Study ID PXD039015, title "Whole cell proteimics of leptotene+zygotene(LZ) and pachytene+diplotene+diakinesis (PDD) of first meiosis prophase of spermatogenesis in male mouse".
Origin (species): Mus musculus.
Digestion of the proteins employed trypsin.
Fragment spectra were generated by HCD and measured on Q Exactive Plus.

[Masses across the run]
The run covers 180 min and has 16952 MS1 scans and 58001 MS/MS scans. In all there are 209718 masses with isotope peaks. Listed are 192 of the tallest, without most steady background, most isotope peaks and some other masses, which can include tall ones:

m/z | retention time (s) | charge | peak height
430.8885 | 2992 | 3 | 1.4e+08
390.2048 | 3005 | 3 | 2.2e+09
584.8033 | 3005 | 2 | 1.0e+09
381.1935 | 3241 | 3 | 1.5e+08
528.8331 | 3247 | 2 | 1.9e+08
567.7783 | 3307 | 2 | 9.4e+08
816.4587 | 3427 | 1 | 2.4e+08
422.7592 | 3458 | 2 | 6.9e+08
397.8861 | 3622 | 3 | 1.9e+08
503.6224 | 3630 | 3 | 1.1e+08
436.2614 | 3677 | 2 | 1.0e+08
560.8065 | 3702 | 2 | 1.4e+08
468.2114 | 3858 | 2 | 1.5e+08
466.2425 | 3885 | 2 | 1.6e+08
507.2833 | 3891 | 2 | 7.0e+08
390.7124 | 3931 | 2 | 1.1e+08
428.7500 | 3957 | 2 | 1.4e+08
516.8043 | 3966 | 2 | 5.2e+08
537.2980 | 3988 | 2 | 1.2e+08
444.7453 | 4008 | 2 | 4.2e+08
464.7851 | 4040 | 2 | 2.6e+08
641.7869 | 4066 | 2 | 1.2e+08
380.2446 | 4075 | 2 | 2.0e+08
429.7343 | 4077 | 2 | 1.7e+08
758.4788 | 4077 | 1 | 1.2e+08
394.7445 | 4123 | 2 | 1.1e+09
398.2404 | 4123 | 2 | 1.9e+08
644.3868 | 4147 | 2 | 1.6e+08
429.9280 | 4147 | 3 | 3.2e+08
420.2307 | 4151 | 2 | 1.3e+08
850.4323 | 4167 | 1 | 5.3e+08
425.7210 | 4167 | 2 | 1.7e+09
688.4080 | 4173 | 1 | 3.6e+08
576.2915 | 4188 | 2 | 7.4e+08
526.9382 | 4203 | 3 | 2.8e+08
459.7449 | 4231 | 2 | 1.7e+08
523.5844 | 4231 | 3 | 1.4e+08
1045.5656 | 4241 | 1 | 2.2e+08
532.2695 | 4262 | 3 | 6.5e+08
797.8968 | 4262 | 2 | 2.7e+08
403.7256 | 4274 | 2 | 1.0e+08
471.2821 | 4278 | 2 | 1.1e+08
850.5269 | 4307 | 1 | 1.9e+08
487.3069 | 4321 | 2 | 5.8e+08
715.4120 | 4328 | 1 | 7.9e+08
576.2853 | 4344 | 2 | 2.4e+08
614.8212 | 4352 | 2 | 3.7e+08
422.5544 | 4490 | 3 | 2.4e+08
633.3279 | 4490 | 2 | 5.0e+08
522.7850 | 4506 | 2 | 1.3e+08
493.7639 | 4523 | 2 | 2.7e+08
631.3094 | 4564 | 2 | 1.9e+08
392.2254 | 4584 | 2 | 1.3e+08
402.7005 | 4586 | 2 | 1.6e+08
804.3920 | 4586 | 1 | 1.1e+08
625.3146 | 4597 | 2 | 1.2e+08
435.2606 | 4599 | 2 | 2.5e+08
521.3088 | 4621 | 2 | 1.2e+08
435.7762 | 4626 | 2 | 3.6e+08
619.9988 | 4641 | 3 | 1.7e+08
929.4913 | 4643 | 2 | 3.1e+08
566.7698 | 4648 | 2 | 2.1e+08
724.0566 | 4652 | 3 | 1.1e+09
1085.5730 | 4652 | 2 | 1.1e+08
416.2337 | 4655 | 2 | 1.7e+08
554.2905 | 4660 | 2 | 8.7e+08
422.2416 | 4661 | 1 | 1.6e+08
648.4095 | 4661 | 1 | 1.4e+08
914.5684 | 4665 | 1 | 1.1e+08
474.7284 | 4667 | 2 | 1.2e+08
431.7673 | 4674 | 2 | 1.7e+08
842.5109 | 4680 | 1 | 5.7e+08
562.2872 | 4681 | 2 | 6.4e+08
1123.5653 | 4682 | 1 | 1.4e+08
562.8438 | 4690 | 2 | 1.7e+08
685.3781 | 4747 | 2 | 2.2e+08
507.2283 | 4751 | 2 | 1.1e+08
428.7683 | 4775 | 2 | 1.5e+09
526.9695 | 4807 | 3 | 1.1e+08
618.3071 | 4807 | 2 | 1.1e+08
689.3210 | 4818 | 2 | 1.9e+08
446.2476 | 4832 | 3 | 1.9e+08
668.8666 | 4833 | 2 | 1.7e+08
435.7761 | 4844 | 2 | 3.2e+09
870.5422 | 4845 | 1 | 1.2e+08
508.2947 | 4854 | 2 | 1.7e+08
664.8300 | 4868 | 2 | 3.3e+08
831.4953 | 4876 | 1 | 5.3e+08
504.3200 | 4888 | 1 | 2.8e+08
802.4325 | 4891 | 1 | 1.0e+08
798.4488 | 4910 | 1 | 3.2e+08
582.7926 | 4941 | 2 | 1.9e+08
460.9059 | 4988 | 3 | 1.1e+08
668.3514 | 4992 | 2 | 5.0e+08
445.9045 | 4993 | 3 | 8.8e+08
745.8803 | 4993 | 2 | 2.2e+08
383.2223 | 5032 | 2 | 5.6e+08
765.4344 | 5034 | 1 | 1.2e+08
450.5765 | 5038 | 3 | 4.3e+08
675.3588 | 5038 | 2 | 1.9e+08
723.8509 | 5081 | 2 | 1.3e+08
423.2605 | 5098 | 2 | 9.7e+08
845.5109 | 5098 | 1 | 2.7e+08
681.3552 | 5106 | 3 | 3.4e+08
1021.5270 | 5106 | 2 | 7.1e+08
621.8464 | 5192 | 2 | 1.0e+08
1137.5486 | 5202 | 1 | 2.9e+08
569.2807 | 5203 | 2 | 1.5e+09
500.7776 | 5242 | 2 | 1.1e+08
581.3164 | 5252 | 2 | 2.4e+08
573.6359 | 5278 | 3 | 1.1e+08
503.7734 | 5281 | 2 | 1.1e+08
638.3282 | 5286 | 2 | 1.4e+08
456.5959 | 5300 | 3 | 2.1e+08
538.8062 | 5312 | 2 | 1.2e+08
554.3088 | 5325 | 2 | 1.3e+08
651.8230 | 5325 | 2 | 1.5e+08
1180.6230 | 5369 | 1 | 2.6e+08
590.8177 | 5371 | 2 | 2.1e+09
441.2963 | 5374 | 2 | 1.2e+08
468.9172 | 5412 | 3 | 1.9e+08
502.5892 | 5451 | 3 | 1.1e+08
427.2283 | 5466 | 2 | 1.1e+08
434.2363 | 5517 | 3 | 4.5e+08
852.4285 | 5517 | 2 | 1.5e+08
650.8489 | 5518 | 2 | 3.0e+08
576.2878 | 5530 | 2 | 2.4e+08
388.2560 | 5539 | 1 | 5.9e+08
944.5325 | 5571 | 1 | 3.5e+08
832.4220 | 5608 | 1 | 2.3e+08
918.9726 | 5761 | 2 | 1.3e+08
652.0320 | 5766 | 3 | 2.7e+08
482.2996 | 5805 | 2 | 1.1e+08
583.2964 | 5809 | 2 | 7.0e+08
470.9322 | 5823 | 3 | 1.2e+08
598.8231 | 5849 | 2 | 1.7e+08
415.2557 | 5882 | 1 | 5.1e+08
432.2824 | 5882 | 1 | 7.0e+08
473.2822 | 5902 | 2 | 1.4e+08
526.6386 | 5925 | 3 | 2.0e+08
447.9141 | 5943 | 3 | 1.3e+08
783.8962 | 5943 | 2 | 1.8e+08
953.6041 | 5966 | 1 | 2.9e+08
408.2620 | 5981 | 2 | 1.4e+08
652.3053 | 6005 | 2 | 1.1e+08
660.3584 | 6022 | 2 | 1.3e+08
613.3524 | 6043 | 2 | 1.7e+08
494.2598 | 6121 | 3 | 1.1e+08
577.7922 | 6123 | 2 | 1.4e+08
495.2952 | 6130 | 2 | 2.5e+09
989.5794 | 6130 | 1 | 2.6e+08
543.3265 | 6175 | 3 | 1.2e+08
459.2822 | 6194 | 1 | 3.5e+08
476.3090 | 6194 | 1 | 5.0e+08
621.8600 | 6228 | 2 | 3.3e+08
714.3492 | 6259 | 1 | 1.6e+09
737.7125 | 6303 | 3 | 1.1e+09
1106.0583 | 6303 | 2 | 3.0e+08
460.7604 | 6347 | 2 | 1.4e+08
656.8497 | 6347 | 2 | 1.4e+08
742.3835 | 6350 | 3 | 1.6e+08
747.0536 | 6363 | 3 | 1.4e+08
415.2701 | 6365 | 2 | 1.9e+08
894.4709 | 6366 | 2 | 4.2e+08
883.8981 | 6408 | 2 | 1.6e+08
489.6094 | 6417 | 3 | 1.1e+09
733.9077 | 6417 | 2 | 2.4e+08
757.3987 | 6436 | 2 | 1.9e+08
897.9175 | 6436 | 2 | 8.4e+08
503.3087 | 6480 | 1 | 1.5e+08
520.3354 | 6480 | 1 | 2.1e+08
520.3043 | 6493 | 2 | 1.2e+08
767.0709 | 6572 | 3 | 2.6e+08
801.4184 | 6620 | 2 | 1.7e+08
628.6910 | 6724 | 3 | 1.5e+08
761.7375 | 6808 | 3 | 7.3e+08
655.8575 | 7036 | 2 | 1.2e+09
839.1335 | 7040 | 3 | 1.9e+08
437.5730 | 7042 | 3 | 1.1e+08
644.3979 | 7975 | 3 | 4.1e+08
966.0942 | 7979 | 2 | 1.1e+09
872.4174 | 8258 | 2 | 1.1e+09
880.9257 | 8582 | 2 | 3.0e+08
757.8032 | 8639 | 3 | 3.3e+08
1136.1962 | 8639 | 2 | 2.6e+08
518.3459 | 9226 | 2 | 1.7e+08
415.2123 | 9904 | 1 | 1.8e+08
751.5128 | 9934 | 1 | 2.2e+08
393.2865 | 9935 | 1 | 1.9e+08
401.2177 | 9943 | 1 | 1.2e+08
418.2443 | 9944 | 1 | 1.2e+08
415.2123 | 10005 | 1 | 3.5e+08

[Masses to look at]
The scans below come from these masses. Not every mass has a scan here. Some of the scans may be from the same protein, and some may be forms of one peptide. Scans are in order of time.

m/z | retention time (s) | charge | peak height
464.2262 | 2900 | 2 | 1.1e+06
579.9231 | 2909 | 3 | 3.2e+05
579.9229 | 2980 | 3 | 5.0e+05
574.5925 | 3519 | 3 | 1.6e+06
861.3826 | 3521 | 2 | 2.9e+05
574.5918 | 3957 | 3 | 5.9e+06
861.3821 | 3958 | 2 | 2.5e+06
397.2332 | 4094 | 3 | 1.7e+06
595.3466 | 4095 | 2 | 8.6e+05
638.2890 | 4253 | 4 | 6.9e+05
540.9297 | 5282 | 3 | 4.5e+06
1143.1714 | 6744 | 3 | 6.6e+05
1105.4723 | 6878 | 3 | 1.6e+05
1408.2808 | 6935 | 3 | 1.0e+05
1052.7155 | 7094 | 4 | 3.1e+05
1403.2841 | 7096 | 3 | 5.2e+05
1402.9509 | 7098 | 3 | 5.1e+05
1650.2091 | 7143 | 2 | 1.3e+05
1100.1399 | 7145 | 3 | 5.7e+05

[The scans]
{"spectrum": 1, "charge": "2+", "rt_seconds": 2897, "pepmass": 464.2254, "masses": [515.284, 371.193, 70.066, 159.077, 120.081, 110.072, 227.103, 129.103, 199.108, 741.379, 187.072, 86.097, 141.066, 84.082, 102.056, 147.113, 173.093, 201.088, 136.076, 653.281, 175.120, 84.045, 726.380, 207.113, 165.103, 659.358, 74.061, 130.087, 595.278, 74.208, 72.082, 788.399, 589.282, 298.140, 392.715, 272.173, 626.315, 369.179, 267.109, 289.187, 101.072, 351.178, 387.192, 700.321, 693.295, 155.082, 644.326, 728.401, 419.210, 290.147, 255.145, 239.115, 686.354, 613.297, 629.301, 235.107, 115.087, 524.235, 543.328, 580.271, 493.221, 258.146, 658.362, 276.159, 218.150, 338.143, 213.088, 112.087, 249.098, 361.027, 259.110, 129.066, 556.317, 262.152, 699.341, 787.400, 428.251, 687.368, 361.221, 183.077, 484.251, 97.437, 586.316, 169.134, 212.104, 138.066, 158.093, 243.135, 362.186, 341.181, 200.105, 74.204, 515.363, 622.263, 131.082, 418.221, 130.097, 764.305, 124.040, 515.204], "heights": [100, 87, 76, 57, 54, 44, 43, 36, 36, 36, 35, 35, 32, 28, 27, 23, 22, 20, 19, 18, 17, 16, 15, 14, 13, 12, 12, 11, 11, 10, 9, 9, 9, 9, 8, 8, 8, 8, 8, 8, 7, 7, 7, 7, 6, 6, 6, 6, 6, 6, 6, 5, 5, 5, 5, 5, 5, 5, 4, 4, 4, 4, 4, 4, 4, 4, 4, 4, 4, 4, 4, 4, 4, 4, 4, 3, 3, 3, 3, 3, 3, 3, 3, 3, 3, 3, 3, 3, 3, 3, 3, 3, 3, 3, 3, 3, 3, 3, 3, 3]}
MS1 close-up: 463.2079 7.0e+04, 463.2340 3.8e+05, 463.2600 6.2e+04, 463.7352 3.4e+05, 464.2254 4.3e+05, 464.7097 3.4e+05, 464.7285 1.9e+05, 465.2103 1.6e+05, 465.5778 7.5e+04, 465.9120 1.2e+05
Leading candidate: GEPEPEAAK, probability 0.99
What each peak is: 70.066 -> imm P | 84.045 -> imm E-H2O | 84.082 -> imm K-NH3 | 102.056 -> imm E | 129.103 -> y1-H2O | 130.087 -> y1-NH3 | 147.113 -> y1 | 159.077 -> a2 | 187.072 -> b2 | 218.150 -> y2 | 258.146 -> y5^2 | 289.187 -> y3 | 298.140 -> int PEA | 362.186 -> y7-H2O^2 | 369.179 -> int PEAA | 371.193 -> y7^2 | 515.284 -> y5 | 524.235 -> int PEPEA | 626.315 -> y6-H2O | 644.326 -> y6 | 741.379 -> y7

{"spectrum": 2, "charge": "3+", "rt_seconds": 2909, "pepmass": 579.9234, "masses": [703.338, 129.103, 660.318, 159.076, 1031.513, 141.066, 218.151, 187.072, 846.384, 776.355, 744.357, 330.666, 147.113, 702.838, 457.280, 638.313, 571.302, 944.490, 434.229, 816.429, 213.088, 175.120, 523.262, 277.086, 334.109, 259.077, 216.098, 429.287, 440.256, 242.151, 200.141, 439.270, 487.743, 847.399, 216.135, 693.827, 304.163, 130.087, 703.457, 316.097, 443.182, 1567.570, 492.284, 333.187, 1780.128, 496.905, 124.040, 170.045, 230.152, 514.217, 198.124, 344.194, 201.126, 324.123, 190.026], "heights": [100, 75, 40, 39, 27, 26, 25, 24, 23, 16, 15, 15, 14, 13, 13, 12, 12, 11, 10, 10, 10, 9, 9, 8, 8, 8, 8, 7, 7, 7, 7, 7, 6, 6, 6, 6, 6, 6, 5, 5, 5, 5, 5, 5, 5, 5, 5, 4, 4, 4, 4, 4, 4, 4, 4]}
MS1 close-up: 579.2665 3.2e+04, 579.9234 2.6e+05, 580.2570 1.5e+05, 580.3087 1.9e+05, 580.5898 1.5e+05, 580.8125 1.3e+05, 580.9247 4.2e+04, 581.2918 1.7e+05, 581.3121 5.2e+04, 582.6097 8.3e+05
Leading candidate: GEM(ox)ETEAKGEPESEAK, probability 0.99
What each peak is: 129.103 -> y1-H2O | 130.087 -> y1-NH3 | 147.113 -> y1 | 159.076 -> a2 | 187.072 -> b2 | 200.141 -> y2-H2O | 201.126 -> y2-NH3 | 218.151 -> y2 | 316.097 -> b3-H2O | 330.666 -> y6^2 | 334.109 -> b3 | 434.229 -> y4 | 443.182 -> int EPES | 487.743 -> y9^2 | 514.217 -> int PESEA | 523.262 -> y10^2 | 638.313 -> y12^2 | 660.318 -> y6 | 693.827 -> y13-H2O^2 | 702.838 -> y13^2 | 776.355 -> y14^2 | 846.384 -> y8
Another precursor seems to contribute: KSQLPGSESAR/2 at m/z 580.31, with 175.120 -> y1 | 216.135 -> b2 | 344.194 -> b3 | 457.280 -> b4 | 703.338 -> y7 | 816.429 -> y8 | 944.490 -> y9 | 1031.513 -> y10

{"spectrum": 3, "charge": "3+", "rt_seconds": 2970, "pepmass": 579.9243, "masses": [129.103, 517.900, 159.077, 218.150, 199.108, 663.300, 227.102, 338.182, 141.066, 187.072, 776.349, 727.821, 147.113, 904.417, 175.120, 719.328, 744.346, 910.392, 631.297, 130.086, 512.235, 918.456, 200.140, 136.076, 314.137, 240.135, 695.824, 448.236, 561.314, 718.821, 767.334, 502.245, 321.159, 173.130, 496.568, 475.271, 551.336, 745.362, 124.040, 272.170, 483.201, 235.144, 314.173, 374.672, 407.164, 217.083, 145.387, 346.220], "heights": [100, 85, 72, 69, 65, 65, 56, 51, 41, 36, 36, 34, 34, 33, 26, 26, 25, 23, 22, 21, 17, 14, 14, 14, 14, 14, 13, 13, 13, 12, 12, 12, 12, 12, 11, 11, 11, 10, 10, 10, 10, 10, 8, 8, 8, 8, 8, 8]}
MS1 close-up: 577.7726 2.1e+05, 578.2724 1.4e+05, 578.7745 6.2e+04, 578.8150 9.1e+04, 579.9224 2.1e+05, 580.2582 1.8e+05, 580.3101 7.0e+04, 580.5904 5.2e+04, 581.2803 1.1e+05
Leading candidate: GEPESEAKGEM(ox)ETEAK, probability 0.90
What each peak is: 129.103 -> y1-H2O | 130.086 -> y1-NH3 | 147.113 -> y1 | 159.077 -> a2 | 187.072 -> b2 | 200.140 -> y2-H2O | 218.150 -> y2 | 314.137 -> int PES | 448.236 -> y4 | 517.900 -> y14^3 | 631.297 -> y12-CH4SO^2 | 663.300 -> y12^2 | 695.824 -> y13-CH4SO^2 | 718.821 -> y13-H2O^2 | 727.821 -> y13^2 | 744.346 -> y14-CH4SO^2 | 767.334 -> y14-H2O^2 | 776.349 -> y14^2 | 910.392 -> y8

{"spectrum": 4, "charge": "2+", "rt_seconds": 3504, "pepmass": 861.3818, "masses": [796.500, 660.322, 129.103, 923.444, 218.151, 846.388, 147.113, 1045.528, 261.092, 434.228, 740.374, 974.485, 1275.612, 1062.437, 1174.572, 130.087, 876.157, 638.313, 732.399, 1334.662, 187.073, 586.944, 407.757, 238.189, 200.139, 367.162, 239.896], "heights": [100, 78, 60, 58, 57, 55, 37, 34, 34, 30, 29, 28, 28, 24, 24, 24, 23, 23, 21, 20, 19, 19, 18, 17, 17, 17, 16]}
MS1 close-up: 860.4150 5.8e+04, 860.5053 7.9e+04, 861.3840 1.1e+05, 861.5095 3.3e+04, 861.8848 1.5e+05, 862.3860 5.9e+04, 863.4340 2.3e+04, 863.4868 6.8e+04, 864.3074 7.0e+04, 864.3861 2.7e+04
Relative to scan 2, this peptide measures about 16.00 Da lighter. The peaks in common include that scan's b2, y1, y2, y4, y6, y8 and y12^2.
Leading candidate: GEMETEAKGEPESEAK, probability 0.99
What each peak is: 129.103 -> y1-H2O | 130.087 -> y1-NH3 | 147.113 -> y1 | 187.073 -> b2 | 200.139 -> y2-H2O | 218.151 -> y2 | 261.092 -> int EM | 434.228 -> y4 | 638.313 -> y12^2 | 660.322 -> y6 | 846.388 -> y8 | 974.485 -> y9 | 1045.528 -> y10 | 1062.437 -> b10 | 1174.572 -> y11 | 1275.612 -> y12

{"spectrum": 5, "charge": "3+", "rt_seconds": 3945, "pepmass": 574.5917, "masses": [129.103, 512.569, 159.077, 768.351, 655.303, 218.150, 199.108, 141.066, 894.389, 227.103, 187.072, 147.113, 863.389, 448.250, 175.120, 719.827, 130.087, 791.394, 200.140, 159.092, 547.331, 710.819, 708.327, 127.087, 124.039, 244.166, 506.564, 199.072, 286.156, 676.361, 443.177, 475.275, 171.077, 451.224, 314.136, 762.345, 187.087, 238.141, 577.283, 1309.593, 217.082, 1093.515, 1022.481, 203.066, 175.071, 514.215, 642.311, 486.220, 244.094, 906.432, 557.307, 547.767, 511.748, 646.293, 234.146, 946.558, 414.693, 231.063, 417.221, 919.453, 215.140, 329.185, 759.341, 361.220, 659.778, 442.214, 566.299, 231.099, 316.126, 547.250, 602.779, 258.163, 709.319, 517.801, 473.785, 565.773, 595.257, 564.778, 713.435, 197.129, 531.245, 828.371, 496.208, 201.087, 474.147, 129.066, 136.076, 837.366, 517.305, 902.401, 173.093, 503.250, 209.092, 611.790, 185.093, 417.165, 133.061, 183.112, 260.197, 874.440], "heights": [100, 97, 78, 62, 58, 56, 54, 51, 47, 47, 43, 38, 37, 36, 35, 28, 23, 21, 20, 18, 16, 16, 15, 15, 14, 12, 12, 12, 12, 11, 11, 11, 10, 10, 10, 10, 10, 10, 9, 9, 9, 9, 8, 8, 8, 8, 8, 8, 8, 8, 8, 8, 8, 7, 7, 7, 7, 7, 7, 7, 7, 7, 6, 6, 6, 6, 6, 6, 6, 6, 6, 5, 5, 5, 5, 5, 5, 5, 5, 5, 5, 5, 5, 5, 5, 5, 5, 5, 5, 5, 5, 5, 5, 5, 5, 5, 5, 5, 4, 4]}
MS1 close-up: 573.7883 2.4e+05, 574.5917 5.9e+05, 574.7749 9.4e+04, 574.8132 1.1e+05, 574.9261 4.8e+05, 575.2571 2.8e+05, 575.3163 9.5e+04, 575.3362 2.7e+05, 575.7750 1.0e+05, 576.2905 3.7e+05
Relative to scan 3, this peptide measures about 16.00 Da lighter. The peaks in common include scan 3's b2, y1 and y2. Moved by the same mass, divided by the ion's charge: scan 3's y8 to 894.389, y12^2 to 655.303, y13^2 to 719.827, y14^2 to 768.351, y14^3 to 512.569.
Leading candidate: GEPESEAKGEMETEAK, probability 0.99
What each peak is: 129.103 -> y1-H2O | 130.087 -> y1-NH3 | 147.113 -> y1 | 159.077 -> a2 | 187.072 -> b2 | 200.140 -> y2-H2O | 218.150 -> y2 | 314.136 -> int PES | 329.185 -> y3-H2O | 414.693 -> b8^2 | 417.165 -> int ESEA | 443.177 -> int EPES | 511.748 -> y9^2 | 512.569 -> y14^3 | 514.215 -> int PESEA | 577.283 -> y5 | 602.779 -> y11-H2O^2 | 611.790 -> y11^2 | 642.311 -> int PESEAK | 646.293 -> y12-H2O^2 | 655.303 -> y12^2 | 708.327 -> y6 | 710.819 -> y13-H2O^2 | 719.827 -> y13^2 | 759.341 -> y14-H2O^2 | 768.351 -> y14^2 | 828.371 -> b8 | 837.366 -> y7 | 894.389 -> y8 | 1022.481 -> y9 | 1093.515 -> y10 | 1309.593 -> y12

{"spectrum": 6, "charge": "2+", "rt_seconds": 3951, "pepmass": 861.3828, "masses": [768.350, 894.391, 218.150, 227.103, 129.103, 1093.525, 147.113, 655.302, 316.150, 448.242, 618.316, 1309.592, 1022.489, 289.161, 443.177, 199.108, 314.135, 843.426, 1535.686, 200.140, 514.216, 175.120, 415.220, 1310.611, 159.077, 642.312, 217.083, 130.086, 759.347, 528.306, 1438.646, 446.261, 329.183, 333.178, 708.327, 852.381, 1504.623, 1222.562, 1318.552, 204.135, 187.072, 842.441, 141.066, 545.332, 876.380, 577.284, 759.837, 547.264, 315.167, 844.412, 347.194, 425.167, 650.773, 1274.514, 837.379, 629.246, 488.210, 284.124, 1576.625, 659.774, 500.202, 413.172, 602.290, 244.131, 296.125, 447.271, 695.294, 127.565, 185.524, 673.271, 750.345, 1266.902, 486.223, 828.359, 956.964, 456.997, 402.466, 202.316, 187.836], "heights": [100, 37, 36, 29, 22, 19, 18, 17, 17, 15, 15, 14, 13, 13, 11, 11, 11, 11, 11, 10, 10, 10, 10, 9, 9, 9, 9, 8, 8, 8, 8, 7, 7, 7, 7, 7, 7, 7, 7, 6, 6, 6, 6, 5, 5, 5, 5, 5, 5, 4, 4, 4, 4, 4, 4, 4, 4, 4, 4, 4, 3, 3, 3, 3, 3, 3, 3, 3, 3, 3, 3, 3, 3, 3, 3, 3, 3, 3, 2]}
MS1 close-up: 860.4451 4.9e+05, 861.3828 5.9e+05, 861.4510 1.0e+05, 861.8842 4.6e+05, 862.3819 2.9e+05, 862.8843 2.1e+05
The same neutral mass as scan 5, in a different charge state and at about the same time. The peaks in common include scan 5's y6, y7, y8, y9, y10, y12, y12^2 and y14^2.
Leading candidate: GEPESEAKGEMETEAK, probability 0.99
What each peak is: 129.103 -> y1-H2O | 130.086 -> y1-NH3 | 147.113 -> y1 | 159.077 -> a2 | 187.072 -> b2 | 199.108 -> int EP-CO | 200.140 -> y2-H2O | 217.083 -> int ES | 218.150 -> y2 | 227.103 -> int EP | 284.124 -> b3 | 296.125 -> int PES-H2O | 314.135 -> int PES | 315.167 -> int KGE | 329.183 -> y3-H2O | 347.194 -> y3 | 413.172 -> b4 | 443.177 -> int EPES | 448.242 -> y4 | 500.202 -> b5 | 514.216 -> int PESEA | 547.264 -> y10^2 | 577.284 -> y5 | 629.246 -> b6 | 642.312 -> int PESEAK | 655.302 -> y12^2 | 708.327 -> y6 | 759.347 -> y14-H2O^2 | 759.837 -> y14-NH3^2 | 768.350 -> y14^2 | 837.379 -> y7 | 852.381 -> p-H2O^2 | 876.380 -> y8-H2O | 894.391 -> y8 | 1022.489 -> y9 | 1093.525 -> y10 | 1222.562 -> y11 | 1274.514 -> b12 | 1309.592 -> y12 | 1438.646 -> y13 | 1504.623 -> b14 | 1535.686 -> y14

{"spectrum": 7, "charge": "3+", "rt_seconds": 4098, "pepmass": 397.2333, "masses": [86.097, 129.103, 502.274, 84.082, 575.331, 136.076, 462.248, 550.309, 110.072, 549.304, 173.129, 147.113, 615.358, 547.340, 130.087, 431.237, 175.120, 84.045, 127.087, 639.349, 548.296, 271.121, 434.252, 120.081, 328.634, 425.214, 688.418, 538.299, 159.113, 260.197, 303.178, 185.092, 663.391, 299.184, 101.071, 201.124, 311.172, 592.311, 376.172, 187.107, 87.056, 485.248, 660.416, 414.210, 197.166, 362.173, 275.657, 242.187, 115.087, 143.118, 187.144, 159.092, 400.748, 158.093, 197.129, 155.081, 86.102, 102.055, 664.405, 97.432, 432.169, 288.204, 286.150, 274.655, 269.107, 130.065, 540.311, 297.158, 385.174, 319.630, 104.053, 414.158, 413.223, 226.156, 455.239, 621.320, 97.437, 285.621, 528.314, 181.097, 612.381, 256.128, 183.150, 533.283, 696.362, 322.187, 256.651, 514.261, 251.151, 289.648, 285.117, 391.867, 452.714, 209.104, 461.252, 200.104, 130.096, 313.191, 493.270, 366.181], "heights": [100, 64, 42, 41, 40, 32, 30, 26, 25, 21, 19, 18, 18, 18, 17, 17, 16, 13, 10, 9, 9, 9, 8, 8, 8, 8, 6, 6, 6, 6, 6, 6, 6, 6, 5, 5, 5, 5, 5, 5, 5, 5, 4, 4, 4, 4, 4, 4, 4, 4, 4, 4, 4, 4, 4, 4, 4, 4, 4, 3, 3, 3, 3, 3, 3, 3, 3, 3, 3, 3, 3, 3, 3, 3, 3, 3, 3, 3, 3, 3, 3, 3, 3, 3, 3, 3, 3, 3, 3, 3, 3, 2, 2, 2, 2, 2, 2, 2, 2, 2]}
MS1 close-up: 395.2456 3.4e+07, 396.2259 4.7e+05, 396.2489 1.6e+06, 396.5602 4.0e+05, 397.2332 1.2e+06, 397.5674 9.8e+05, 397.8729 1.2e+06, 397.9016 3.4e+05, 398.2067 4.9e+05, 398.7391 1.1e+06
Leading candidate: RAAYLLAQQR, probability 0.99
What each peak is: 84.045 -> imm Q-NH3 | 86.097 -> imm L/I | 101.071 -> imm Q | 136.076 -> imm Y | 158.093 -> y1-NH3 | 175.120 -> y1 | 286.150 -> y2-NH3 | 299.184 -> b3 | 303.178 -> y2 | 414.210 -> y3-NH3 | 431.237 -> y3 | 434.252 -> a4 | 462.248 -> b4 | 485.248 -> y4-NH3 | 502.274 -> y4 | 547.340 -> a5 | 575.331 -> b5 | 615.358 -> y5 | 660.416 -> a6 | 688.418 -> b6

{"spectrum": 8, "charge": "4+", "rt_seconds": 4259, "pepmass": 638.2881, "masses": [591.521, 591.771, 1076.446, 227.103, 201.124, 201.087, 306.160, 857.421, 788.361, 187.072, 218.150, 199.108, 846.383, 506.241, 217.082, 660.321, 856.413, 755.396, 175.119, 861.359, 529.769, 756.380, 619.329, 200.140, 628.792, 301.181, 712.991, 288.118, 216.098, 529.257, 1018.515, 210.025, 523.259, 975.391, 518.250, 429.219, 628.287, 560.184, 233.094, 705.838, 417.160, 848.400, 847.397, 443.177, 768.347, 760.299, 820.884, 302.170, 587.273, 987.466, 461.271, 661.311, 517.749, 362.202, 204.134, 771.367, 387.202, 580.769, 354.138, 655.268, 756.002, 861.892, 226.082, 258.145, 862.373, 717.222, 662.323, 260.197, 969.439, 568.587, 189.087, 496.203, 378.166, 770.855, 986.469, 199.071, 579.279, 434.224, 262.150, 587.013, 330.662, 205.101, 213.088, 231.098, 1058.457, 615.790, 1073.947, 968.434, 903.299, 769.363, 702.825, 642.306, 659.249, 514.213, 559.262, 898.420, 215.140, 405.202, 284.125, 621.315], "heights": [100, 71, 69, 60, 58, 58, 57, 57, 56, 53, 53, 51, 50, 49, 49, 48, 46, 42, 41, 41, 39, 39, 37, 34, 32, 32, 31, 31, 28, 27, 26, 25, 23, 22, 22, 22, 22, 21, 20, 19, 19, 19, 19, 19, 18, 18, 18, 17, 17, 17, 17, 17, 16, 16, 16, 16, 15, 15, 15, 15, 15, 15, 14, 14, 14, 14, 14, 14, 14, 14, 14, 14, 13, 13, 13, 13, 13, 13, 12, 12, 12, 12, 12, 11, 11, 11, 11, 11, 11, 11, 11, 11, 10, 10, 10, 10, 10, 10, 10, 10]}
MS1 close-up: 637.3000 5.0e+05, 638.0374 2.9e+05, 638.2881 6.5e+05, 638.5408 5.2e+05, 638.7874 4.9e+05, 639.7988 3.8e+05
Leading candidate: GEPESEAKGEMETEAKGEPESEAK via the M+1 peak, probability 0.90
What each peak is: 187.072 -> b2 | 200.140 -> y2-H2O | 201.124 -> y2-NH3 | 218.150 -> y2 | 284.125 -> b3 | 288.118 -> int SEA | 330.662 -> y6^2 | 417.160 -> int ESEA | 434.224 -> y4 | 443.177 -> int EPES | 514.213 -> int PESEA | 523.259 -> y10^2 | 568.587 -> b16^3 | 591.521 -> y22^4 | 591.771 -> y22^4+i | 642.306 -> y6-H2O | 660.321 -> y6 | 702.825 -> y13^2 | 712.991 -> y20^3 | 756.002 -> y21^3 | 768.347 -> y14^2 | 788.361 -> y22^3 | 846.383 -> y8 | 1058.457 -> b20^2

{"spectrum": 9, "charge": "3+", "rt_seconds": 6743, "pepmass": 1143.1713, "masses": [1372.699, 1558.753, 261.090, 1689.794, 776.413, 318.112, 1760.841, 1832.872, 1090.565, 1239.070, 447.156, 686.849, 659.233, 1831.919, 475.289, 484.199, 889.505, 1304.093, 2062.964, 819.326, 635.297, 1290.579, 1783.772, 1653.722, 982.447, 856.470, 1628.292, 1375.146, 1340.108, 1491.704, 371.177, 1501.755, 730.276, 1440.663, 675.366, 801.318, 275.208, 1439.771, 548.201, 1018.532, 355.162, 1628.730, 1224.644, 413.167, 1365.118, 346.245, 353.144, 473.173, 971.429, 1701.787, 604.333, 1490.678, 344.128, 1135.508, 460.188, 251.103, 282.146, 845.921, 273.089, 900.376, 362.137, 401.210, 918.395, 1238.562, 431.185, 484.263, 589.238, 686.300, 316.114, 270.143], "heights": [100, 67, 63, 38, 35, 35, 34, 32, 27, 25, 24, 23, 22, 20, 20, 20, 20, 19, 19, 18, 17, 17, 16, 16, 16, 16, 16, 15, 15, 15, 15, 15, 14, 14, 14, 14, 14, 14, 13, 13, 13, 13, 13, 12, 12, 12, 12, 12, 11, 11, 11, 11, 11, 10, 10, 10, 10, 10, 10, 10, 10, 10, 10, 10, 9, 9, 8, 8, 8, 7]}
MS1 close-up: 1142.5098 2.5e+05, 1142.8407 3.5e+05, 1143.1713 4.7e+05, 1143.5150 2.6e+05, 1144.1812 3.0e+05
Leading candidate: GEMETEAAMGEVETEAAMGEPEQEITAEEAKK via the M+2 peak, probability 0.99
What each peak is: 261.090 -> int EM | 275.208 -> y2 | 318.112 -> b3 | 344.128 -> int MET-H2O | 346.245 -> y3 | 355.162 -> int PEQ | 362.137 -> int MET | 413.167 -> int GEPE | 447.156 -> b4 | 475.289 -> y4 | 548.201 -> b5 | 604.333 -> y5 | 659.233 -> b6-H2O | 675.366 -> y6 | 686.849 -> y12^2 | 730.276 -> b7-H2O | 776.413 -> y7 | 801.318 -> b8-H2O | 819.326 -> b8 | 889.505 -> y8 | 1018.532 -> y9 | 1238.562 -> y23^2 | 1239.070 -> y23^2+i | 1304.093 -> y24^2 | 1372.699 -> y12 | 1375.146 -> y26^2 | 1501.755 -> y13 | 1558.753 -> y14 | 1689.794 -> y15 | 1760.841 -> y16

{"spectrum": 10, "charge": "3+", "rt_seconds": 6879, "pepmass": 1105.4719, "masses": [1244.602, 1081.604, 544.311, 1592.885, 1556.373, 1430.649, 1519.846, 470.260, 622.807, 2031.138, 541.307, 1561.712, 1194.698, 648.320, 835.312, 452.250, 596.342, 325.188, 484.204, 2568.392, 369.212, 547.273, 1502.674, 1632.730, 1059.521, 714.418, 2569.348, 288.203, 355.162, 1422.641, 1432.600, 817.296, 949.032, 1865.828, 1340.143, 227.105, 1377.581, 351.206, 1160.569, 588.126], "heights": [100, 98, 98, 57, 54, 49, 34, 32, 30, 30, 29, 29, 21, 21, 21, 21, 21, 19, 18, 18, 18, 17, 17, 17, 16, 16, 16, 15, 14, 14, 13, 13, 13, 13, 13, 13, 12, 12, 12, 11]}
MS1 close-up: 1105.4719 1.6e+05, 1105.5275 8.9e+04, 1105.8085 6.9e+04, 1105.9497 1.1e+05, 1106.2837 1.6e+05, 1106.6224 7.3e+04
Leading candidate: GEM(ox)ETEAAMGEVETEAAMGEPEQEITAEEAK via the M+1 peak, probability 0.60; alternatively anything else, probability 0.40
What each peak is: 355.162 -> int PEQ | 484.204 -> int EPEQ | 547.273 -> y5 | 622.807 -> y11^2 | 648.320 -> y6 | 817.296 -> b8-H2O | 835.312 -> b8 | 1244.602 -> y11 | 1430.649 -> y13 | 1561.712 -> y14 | 1632.730 -> y15

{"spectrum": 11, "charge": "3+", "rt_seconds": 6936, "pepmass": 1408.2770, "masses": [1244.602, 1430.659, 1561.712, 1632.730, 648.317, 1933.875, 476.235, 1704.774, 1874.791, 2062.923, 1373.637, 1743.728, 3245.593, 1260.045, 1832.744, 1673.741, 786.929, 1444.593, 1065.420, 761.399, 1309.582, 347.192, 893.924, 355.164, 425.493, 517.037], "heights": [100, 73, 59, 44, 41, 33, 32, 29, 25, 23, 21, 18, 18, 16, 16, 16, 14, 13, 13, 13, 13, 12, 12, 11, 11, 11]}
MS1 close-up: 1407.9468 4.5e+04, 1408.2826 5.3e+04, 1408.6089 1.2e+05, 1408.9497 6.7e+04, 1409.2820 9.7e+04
Leading candidate: GEPEPEAAKGEM(ox)ETEAAMGEVETEAAMGEPEQEITAEEAK via the M+1 peak, probability 0.85; alternatively GEPEPEAAKGEMETEAAM(ox)GEVETEAAMGEPEQEITAEEAK via the M+1 peak, probability 0.05
What each peak is, taking the likeliest candidate: 347.192 -> y3 | 476.235 -> y4 | 648.317 -> y6 | 761.399 -> y7 | 1244.602 -> y11 | 1260.045 -> b24^2 | 1373.637 -> y12 | 1430.659 -> y13 | 1561.712 -> y14 | 1632.730 -> y15 | 1743.728 -> b17 | 1874.791 -> b18 | 1933.875 -> y18 | 2062.923 -> y19

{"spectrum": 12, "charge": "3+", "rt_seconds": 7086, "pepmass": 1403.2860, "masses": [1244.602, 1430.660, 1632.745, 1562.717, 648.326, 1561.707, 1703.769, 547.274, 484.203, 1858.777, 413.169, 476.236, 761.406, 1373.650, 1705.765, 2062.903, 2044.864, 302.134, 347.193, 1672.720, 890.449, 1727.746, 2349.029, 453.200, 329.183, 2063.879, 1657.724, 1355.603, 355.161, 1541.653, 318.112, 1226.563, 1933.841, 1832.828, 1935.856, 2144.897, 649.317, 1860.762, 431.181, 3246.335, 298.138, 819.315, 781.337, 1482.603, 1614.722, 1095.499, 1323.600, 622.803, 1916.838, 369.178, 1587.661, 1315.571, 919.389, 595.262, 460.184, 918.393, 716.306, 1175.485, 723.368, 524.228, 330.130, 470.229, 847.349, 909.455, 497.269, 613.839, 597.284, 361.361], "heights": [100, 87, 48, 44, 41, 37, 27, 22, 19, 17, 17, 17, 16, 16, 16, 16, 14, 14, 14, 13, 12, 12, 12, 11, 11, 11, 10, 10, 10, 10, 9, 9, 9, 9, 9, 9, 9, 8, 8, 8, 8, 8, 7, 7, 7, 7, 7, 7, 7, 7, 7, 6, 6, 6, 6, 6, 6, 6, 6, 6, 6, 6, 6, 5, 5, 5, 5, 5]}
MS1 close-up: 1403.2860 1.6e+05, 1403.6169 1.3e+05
Leading candidate: GEPEPEAAKGEMETEAAMGEVETEAAMGEPEQEITAEEAK via the M+2 peak, probability 0.99
What each peak is: 298.138 -> int PEA | 302.134 -> int TEA | 318.112 -> int GEM | 329.183 -> y3-H2O | 330.130 -> int AEE | 347.193 -> y3 | 355.161 -> int PEQ | 369.178 -> int PEAA | 413.169 -> b4 | 431.181 -> int ETEA | 453.200 -> int EPEP | 476.236 -> y4 | 484.203 -> int EPEQ | 497.269 -> int PEAAK | 547.274 -> y5 | 597.284 -> int PEQEI | 622.803 -> y11^2 | 648.326 -> y6 | 761.406 -> y7 | 781.337 -> b8 | 890.449 -> y8 | 1095.499 -> b11 | 1244.602 -> y11 | 1373.650 -> y12 | 1430.660 -> y13 | 1561.707 -> y14 | 1562.717 -> y14+i | 1614.722 -> y15-H2O | 1632.745 -> y15 | 1703.769 -> y16 | 1727.746 -> b17 | 1832.828 -> y17 | 1858.777 -> b18 | 1916.838 -> y18-NH3 | 2044.864 -> b20 | 2062.903 -> y19

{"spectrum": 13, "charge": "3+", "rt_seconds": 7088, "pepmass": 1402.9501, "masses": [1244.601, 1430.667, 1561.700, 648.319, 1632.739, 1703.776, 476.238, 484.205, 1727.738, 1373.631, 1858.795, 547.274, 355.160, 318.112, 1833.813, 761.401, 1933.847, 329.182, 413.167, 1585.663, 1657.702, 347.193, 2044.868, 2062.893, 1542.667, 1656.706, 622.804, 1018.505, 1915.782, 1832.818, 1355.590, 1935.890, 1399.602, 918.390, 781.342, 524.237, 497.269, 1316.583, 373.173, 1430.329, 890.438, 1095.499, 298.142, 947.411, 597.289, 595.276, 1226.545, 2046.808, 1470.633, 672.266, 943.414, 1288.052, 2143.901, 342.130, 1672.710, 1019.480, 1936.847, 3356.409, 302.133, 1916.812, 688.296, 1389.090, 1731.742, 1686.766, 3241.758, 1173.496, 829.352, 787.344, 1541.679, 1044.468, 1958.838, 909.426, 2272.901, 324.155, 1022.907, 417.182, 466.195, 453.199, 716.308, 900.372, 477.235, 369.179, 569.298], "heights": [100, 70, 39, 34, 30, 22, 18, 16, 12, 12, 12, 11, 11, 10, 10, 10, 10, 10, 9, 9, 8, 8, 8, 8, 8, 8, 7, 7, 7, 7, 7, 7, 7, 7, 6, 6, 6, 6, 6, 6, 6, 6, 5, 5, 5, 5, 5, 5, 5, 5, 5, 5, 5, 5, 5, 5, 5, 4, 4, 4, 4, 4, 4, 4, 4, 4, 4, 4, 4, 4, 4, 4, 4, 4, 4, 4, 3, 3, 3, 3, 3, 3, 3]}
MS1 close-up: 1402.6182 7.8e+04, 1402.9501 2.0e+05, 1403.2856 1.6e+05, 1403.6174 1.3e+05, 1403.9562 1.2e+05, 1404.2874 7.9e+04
Leading candidate: GEPEPEAAKGEMETEAAMGEVETEAAMGEPEQEITAEEAK via the M+1 peak, probability 0.99
What each peak is: 298.142 -> int PEA | 302.133 -> int TEA | 318.112 -> int GEM | 324.155 -> int PEP | 329.182 -> y3-H2O | 347.193 -> y3 | 355.160 -> int PEQ | 369.179 -> int PEAA | 373.173 -> int TEAA | 413.167 -> b4 | 417.182 -> int MGEV | 453.199 -> int EPEP | 476.238 -> y4 | 484.205 -> int EPEQ | 497.269 -> int PEAAK | 524.237 -> int PEPEA | 547.274 -> y5 | 595.276 -> int PEPEAA | 597.289 -> int PEQEI | 622.804 -> y11^2 | 648.319 -> y6 | 761.401 -> y7 | 781.342 -> b8 | 890.438 -> y8 | 909.426 -> b9 | 1018.505 -> y9 | 1022.907 -> b20^2 | 1095.499 -> b11 | 1226.545 -> b12 | 1244.601 -> y11 | 1355.590 -> b13 | 1373.631 -> y12 | 1430.667 -> y13 | 1561.700 -> y14 | 1585.663 -> b15 | 1632.739 -> y15 | 1656.706 -> b16 | 1657.702 -> b16+i | 1686.766 -> y16-NH3 | 1703.776 -> y16 | 1727.738 -> b17 | 1832.818 -> y17 | 1833.813 -> y17+i | 1858.795 -> b18 | 1915.782 -> b19 | 1916.812 -> y18-NH3 | 1933.847 -> y18 | 2044.868 -> b20 | 2062.893 -> y19 | 2143.901 -> b21

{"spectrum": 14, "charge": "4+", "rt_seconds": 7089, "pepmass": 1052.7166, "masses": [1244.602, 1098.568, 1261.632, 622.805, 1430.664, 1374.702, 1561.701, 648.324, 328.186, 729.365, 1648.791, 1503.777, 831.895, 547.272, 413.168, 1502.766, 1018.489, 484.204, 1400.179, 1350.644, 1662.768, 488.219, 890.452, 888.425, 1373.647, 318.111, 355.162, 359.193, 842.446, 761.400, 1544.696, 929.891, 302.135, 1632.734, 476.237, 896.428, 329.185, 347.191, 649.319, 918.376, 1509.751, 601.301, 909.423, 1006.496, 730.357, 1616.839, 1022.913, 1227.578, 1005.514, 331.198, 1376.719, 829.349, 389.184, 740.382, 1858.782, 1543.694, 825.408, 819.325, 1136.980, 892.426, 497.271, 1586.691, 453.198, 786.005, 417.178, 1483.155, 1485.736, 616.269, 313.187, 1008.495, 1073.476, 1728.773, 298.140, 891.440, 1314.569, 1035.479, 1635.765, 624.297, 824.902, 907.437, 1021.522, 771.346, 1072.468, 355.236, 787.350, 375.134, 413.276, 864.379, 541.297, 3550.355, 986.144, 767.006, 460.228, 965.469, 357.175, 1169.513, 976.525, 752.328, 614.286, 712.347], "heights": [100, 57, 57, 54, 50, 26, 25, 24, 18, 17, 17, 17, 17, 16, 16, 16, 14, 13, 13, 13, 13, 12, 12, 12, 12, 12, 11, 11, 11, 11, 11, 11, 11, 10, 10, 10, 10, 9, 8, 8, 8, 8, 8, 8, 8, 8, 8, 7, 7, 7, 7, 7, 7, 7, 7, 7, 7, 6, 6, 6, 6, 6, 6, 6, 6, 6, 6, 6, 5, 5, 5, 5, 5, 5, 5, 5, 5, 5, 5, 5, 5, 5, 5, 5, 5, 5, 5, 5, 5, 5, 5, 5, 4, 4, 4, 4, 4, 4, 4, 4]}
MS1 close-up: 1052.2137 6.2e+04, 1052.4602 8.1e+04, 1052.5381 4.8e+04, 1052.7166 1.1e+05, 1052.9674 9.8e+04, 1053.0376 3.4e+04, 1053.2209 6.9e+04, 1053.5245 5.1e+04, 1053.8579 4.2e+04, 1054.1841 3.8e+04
Leading candidate: GEPEPEAAKGEMETEAAMGEVETEAAMGEPEQEITAEEAK via the M+2 peak, probability 0.90
What each peak is: 298.140 -> int PEA | 302.135 -> int TEA | 318.111 -> int GEM | 329.185 -> y3-H2O | 347.191 -> y3 | 355.162 -> int PEQ | 413.168 -> b4 | 417.178 -> int MGEV | 453.198 -> int EPEP | 476.237 -> y4 | 484.204 -> int EPEQ | 497.271 -> int PEAAK | 547.272 -> y5 | 614.286 -> y11-NH3^2 | 622.805 -> y11^2 | 648.324 -> y6 | 761.400 -> y7 | 864.379 -> b17^2 | 890.452 -> y8 | 909.423 -> b9 | 929.891 -> b18^2 | 1018.489 -> y9 | 1022.913 -> b20^2 | 1072.468 -> b21^2 | 1136.980 -> b22^2 | 1227.578 -> y11-NH3 | 1244.602 -> y11 | 1314.569 -> b26-NH3^2 | 1373.647 -> y12 | 1430.664 -> y13 | 1543.694 -> y14-H2O | 1544.696 -> y14-NH3 | 1561.701 -> y14 | 1632.734 -> y15 | 1858.782 -> b18

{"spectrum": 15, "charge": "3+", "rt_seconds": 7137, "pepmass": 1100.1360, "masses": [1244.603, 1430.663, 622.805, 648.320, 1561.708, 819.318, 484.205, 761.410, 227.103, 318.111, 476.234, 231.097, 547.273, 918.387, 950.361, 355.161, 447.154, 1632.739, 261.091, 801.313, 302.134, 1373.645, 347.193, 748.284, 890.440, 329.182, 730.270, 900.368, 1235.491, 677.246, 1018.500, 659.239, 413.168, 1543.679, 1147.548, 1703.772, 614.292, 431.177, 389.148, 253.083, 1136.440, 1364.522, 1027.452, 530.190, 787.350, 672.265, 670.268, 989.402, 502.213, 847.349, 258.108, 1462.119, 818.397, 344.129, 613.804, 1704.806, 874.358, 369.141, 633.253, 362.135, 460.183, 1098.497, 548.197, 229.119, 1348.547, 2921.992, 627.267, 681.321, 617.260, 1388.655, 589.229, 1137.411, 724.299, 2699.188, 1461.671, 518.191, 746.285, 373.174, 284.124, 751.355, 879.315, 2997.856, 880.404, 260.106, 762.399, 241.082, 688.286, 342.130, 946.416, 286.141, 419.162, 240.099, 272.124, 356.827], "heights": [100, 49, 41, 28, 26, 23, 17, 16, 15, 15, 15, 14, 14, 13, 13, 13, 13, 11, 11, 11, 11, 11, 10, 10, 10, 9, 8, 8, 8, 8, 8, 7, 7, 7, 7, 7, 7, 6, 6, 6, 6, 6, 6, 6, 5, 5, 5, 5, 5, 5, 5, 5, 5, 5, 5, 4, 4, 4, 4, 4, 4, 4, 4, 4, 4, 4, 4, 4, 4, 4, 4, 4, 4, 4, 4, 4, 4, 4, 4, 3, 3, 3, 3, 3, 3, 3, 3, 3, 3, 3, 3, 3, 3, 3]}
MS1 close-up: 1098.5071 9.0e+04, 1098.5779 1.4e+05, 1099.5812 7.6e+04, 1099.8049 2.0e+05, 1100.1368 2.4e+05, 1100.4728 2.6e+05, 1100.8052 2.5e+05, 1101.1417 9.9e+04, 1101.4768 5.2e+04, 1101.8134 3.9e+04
Leading candidate: GEMETEAAMGEVETEAAMGEPEQEITAEEAK via the M+1 peak, probability 0.99
What each peak is: 227.103 -> int EP | 229.119 -> int EV | 231.097 -> int ET | 240.099 -> int EQ-H2O | 258.108 -> int EQ | 260.106 -> int AMG | 261.091 -> int EM | 272.124 -> int EAA | 284.124 -> int GEP | 286.141 -> int GEV | 302.134 -> int TEA | 318.111 -> b3 | 329.182 -> y3-H2O | 344.129 -> int MET-H2O | 347.193 -> y3 | 355.161 -> int PEQ | 362.135 -> int MET | 373.174 -> int TEAA | 389.148 -> int AMGE | 413.168 -> int GEPE | 419.162 -> a4 | 431.177 -> int ETEA | 447.154 -> b4 | 476.234 -> y4 | 484.205 -> int EPEQ | 530.190 -> b5-H2O | 547.273 -> y5 | 548.197 -> b5 | 613.804 -> y11-H2O^2 | 614.292 -> y11-NH3^2 | 622.805 -> y11^2 | 648.320 -> y6 | 659.239 -> b6-H2O | 677.246 -> b6 | 730.270 -> b7-H2O | 748.284 -> b7 | 761.410 -> y7 | 801.313 -> b8-H2O | 819.318 -> b8 | 890.440 -> y8 | 950.361 -> b9 | 1018.500 -> y9 | 1147.548 -> y10 | 1235.491 -> b12 | 1244.603 -> y11 | 1364.522 -> b13 | 1373.645 -> y12 | 1430.663 -> y13 | 1543.679 -> y14-H2O | 1561.708 -> y14 | 1632.739 -> y15 | 1703.772 -> y16

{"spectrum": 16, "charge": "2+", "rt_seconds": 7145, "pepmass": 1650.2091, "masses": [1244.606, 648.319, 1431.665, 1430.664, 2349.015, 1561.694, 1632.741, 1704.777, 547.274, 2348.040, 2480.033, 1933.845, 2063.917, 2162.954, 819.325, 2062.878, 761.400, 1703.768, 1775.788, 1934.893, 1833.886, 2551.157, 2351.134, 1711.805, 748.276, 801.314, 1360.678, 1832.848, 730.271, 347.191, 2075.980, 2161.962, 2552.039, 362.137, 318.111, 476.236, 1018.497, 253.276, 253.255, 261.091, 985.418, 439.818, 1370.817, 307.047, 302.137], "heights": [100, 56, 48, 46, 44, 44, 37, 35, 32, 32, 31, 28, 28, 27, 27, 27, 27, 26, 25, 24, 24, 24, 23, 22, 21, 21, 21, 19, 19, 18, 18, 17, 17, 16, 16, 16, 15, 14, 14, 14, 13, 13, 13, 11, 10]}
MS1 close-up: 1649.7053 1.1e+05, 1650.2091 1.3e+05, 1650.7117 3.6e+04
Leading candidate: GEMETEAAMGEVETEAAMGEPEQEITAEEAK via the M+2 peak, probability 0.99
What each peak is: 261.091 -> int EM | 318.111 -> b3 | 347.191 -> y3 | 362.137 -> int MET | 476.236 -> y4 | 547.274 -> y5 | 648.319 -> y6 | 730.271 -> b7-H2O | 748.276 -> b7 | 761.400 -> y7 | 801.314 -> b8-H2O | 819.325 -> b8 | 1018.497 -> y9 | 1244.606 -> y11 | 1430.664 -> y13 | 1431.665 -> y13+i | 1561.694 -> y14 | 1632.741 -> y15 | 1703.768 -> y16 | 1704.777 -> y16+i | 1832.848 -> y17 | 1933.845 -> y18 | 2062.878 -> y19 | 2161.962 -> y20 | 2162.954 -> y20+i | 2348.040 -> y22

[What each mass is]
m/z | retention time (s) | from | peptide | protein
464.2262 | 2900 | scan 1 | GEPEPEAAK | Gcna
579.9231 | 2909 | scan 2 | GEM(ox)ETEAKGEPESEAK | Gcna
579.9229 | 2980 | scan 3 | GEPESEAKGEM(ox)ETEAK | Gcna
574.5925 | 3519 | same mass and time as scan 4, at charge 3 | GEMETEAKGEPESEAK | Gcna
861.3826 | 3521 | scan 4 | GEMETEAKGEPESEAK | Gcna
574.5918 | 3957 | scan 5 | GEPESEAKGEMETEAK | Gcna
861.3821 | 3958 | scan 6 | GEPESEAKGEMETEAK | Gcna
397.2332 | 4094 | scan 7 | RAAYLLAQQR | Gcna
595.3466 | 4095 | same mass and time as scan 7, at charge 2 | RAAYLLAQQR | Gcna
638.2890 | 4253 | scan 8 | GEPESEAKGEMETEAKGEPESEAK via the M+1 peak | Gcna
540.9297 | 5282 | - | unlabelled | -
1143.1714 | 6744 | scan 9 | GEMETEAAMGEVETEAAMGEPEQEITAEEAKK via the M+2 peak | Gcna
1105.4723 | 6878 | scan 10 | GEM(ox)ETEAAMGEVETEAAMGEPEQEITAEEAK via the M+1 peak (uncertain) | Gcna, if the peptide is right
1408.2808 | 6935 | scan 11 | GEPEPEAAKGEM(ox)ETEAAMGEVETEAAMGEPEQEITAEEAK via the M+1 peak (site uncertain) | Gcna
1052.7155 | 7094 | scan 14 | GEPEPEAAKGEMETEAAMGEVETEAAMGEPEQEITAEEAK via the M+2 peak | Gcna
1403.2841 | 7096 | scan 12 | GEPEPEAAKGEMETEAAMGEVETEAAMGEPEQEITAEEAK via the M+2 peak | Gcna
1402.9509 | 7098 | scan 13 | GEPEPEAAKGEMETEAAMGEVETEAAMGEPEQEITAEEAK via the M+1 peak | Gcna
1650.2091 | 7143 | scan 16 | GEMETEAAMGEVETEAAMGEPEQEITAEEAK via the M+2 peak | Gcna
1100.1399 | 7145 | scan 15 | GEMETEAAMGEVETEAAMGEPEQEITAEEAK via the M+1 peak | Gcna

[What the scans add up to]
- Scans 1, 2, 3, 4, 5, 6, 7, 8, 9, 11, 12, 13, 14, 15 and 16: 8 peptides of Germ cell nuclear acidic protein (Gcna, A0A1D9BZF0). These scans cover residues 247-278, 343-383 and 385-394 of its 507 residues. Scan 10 may belong here too.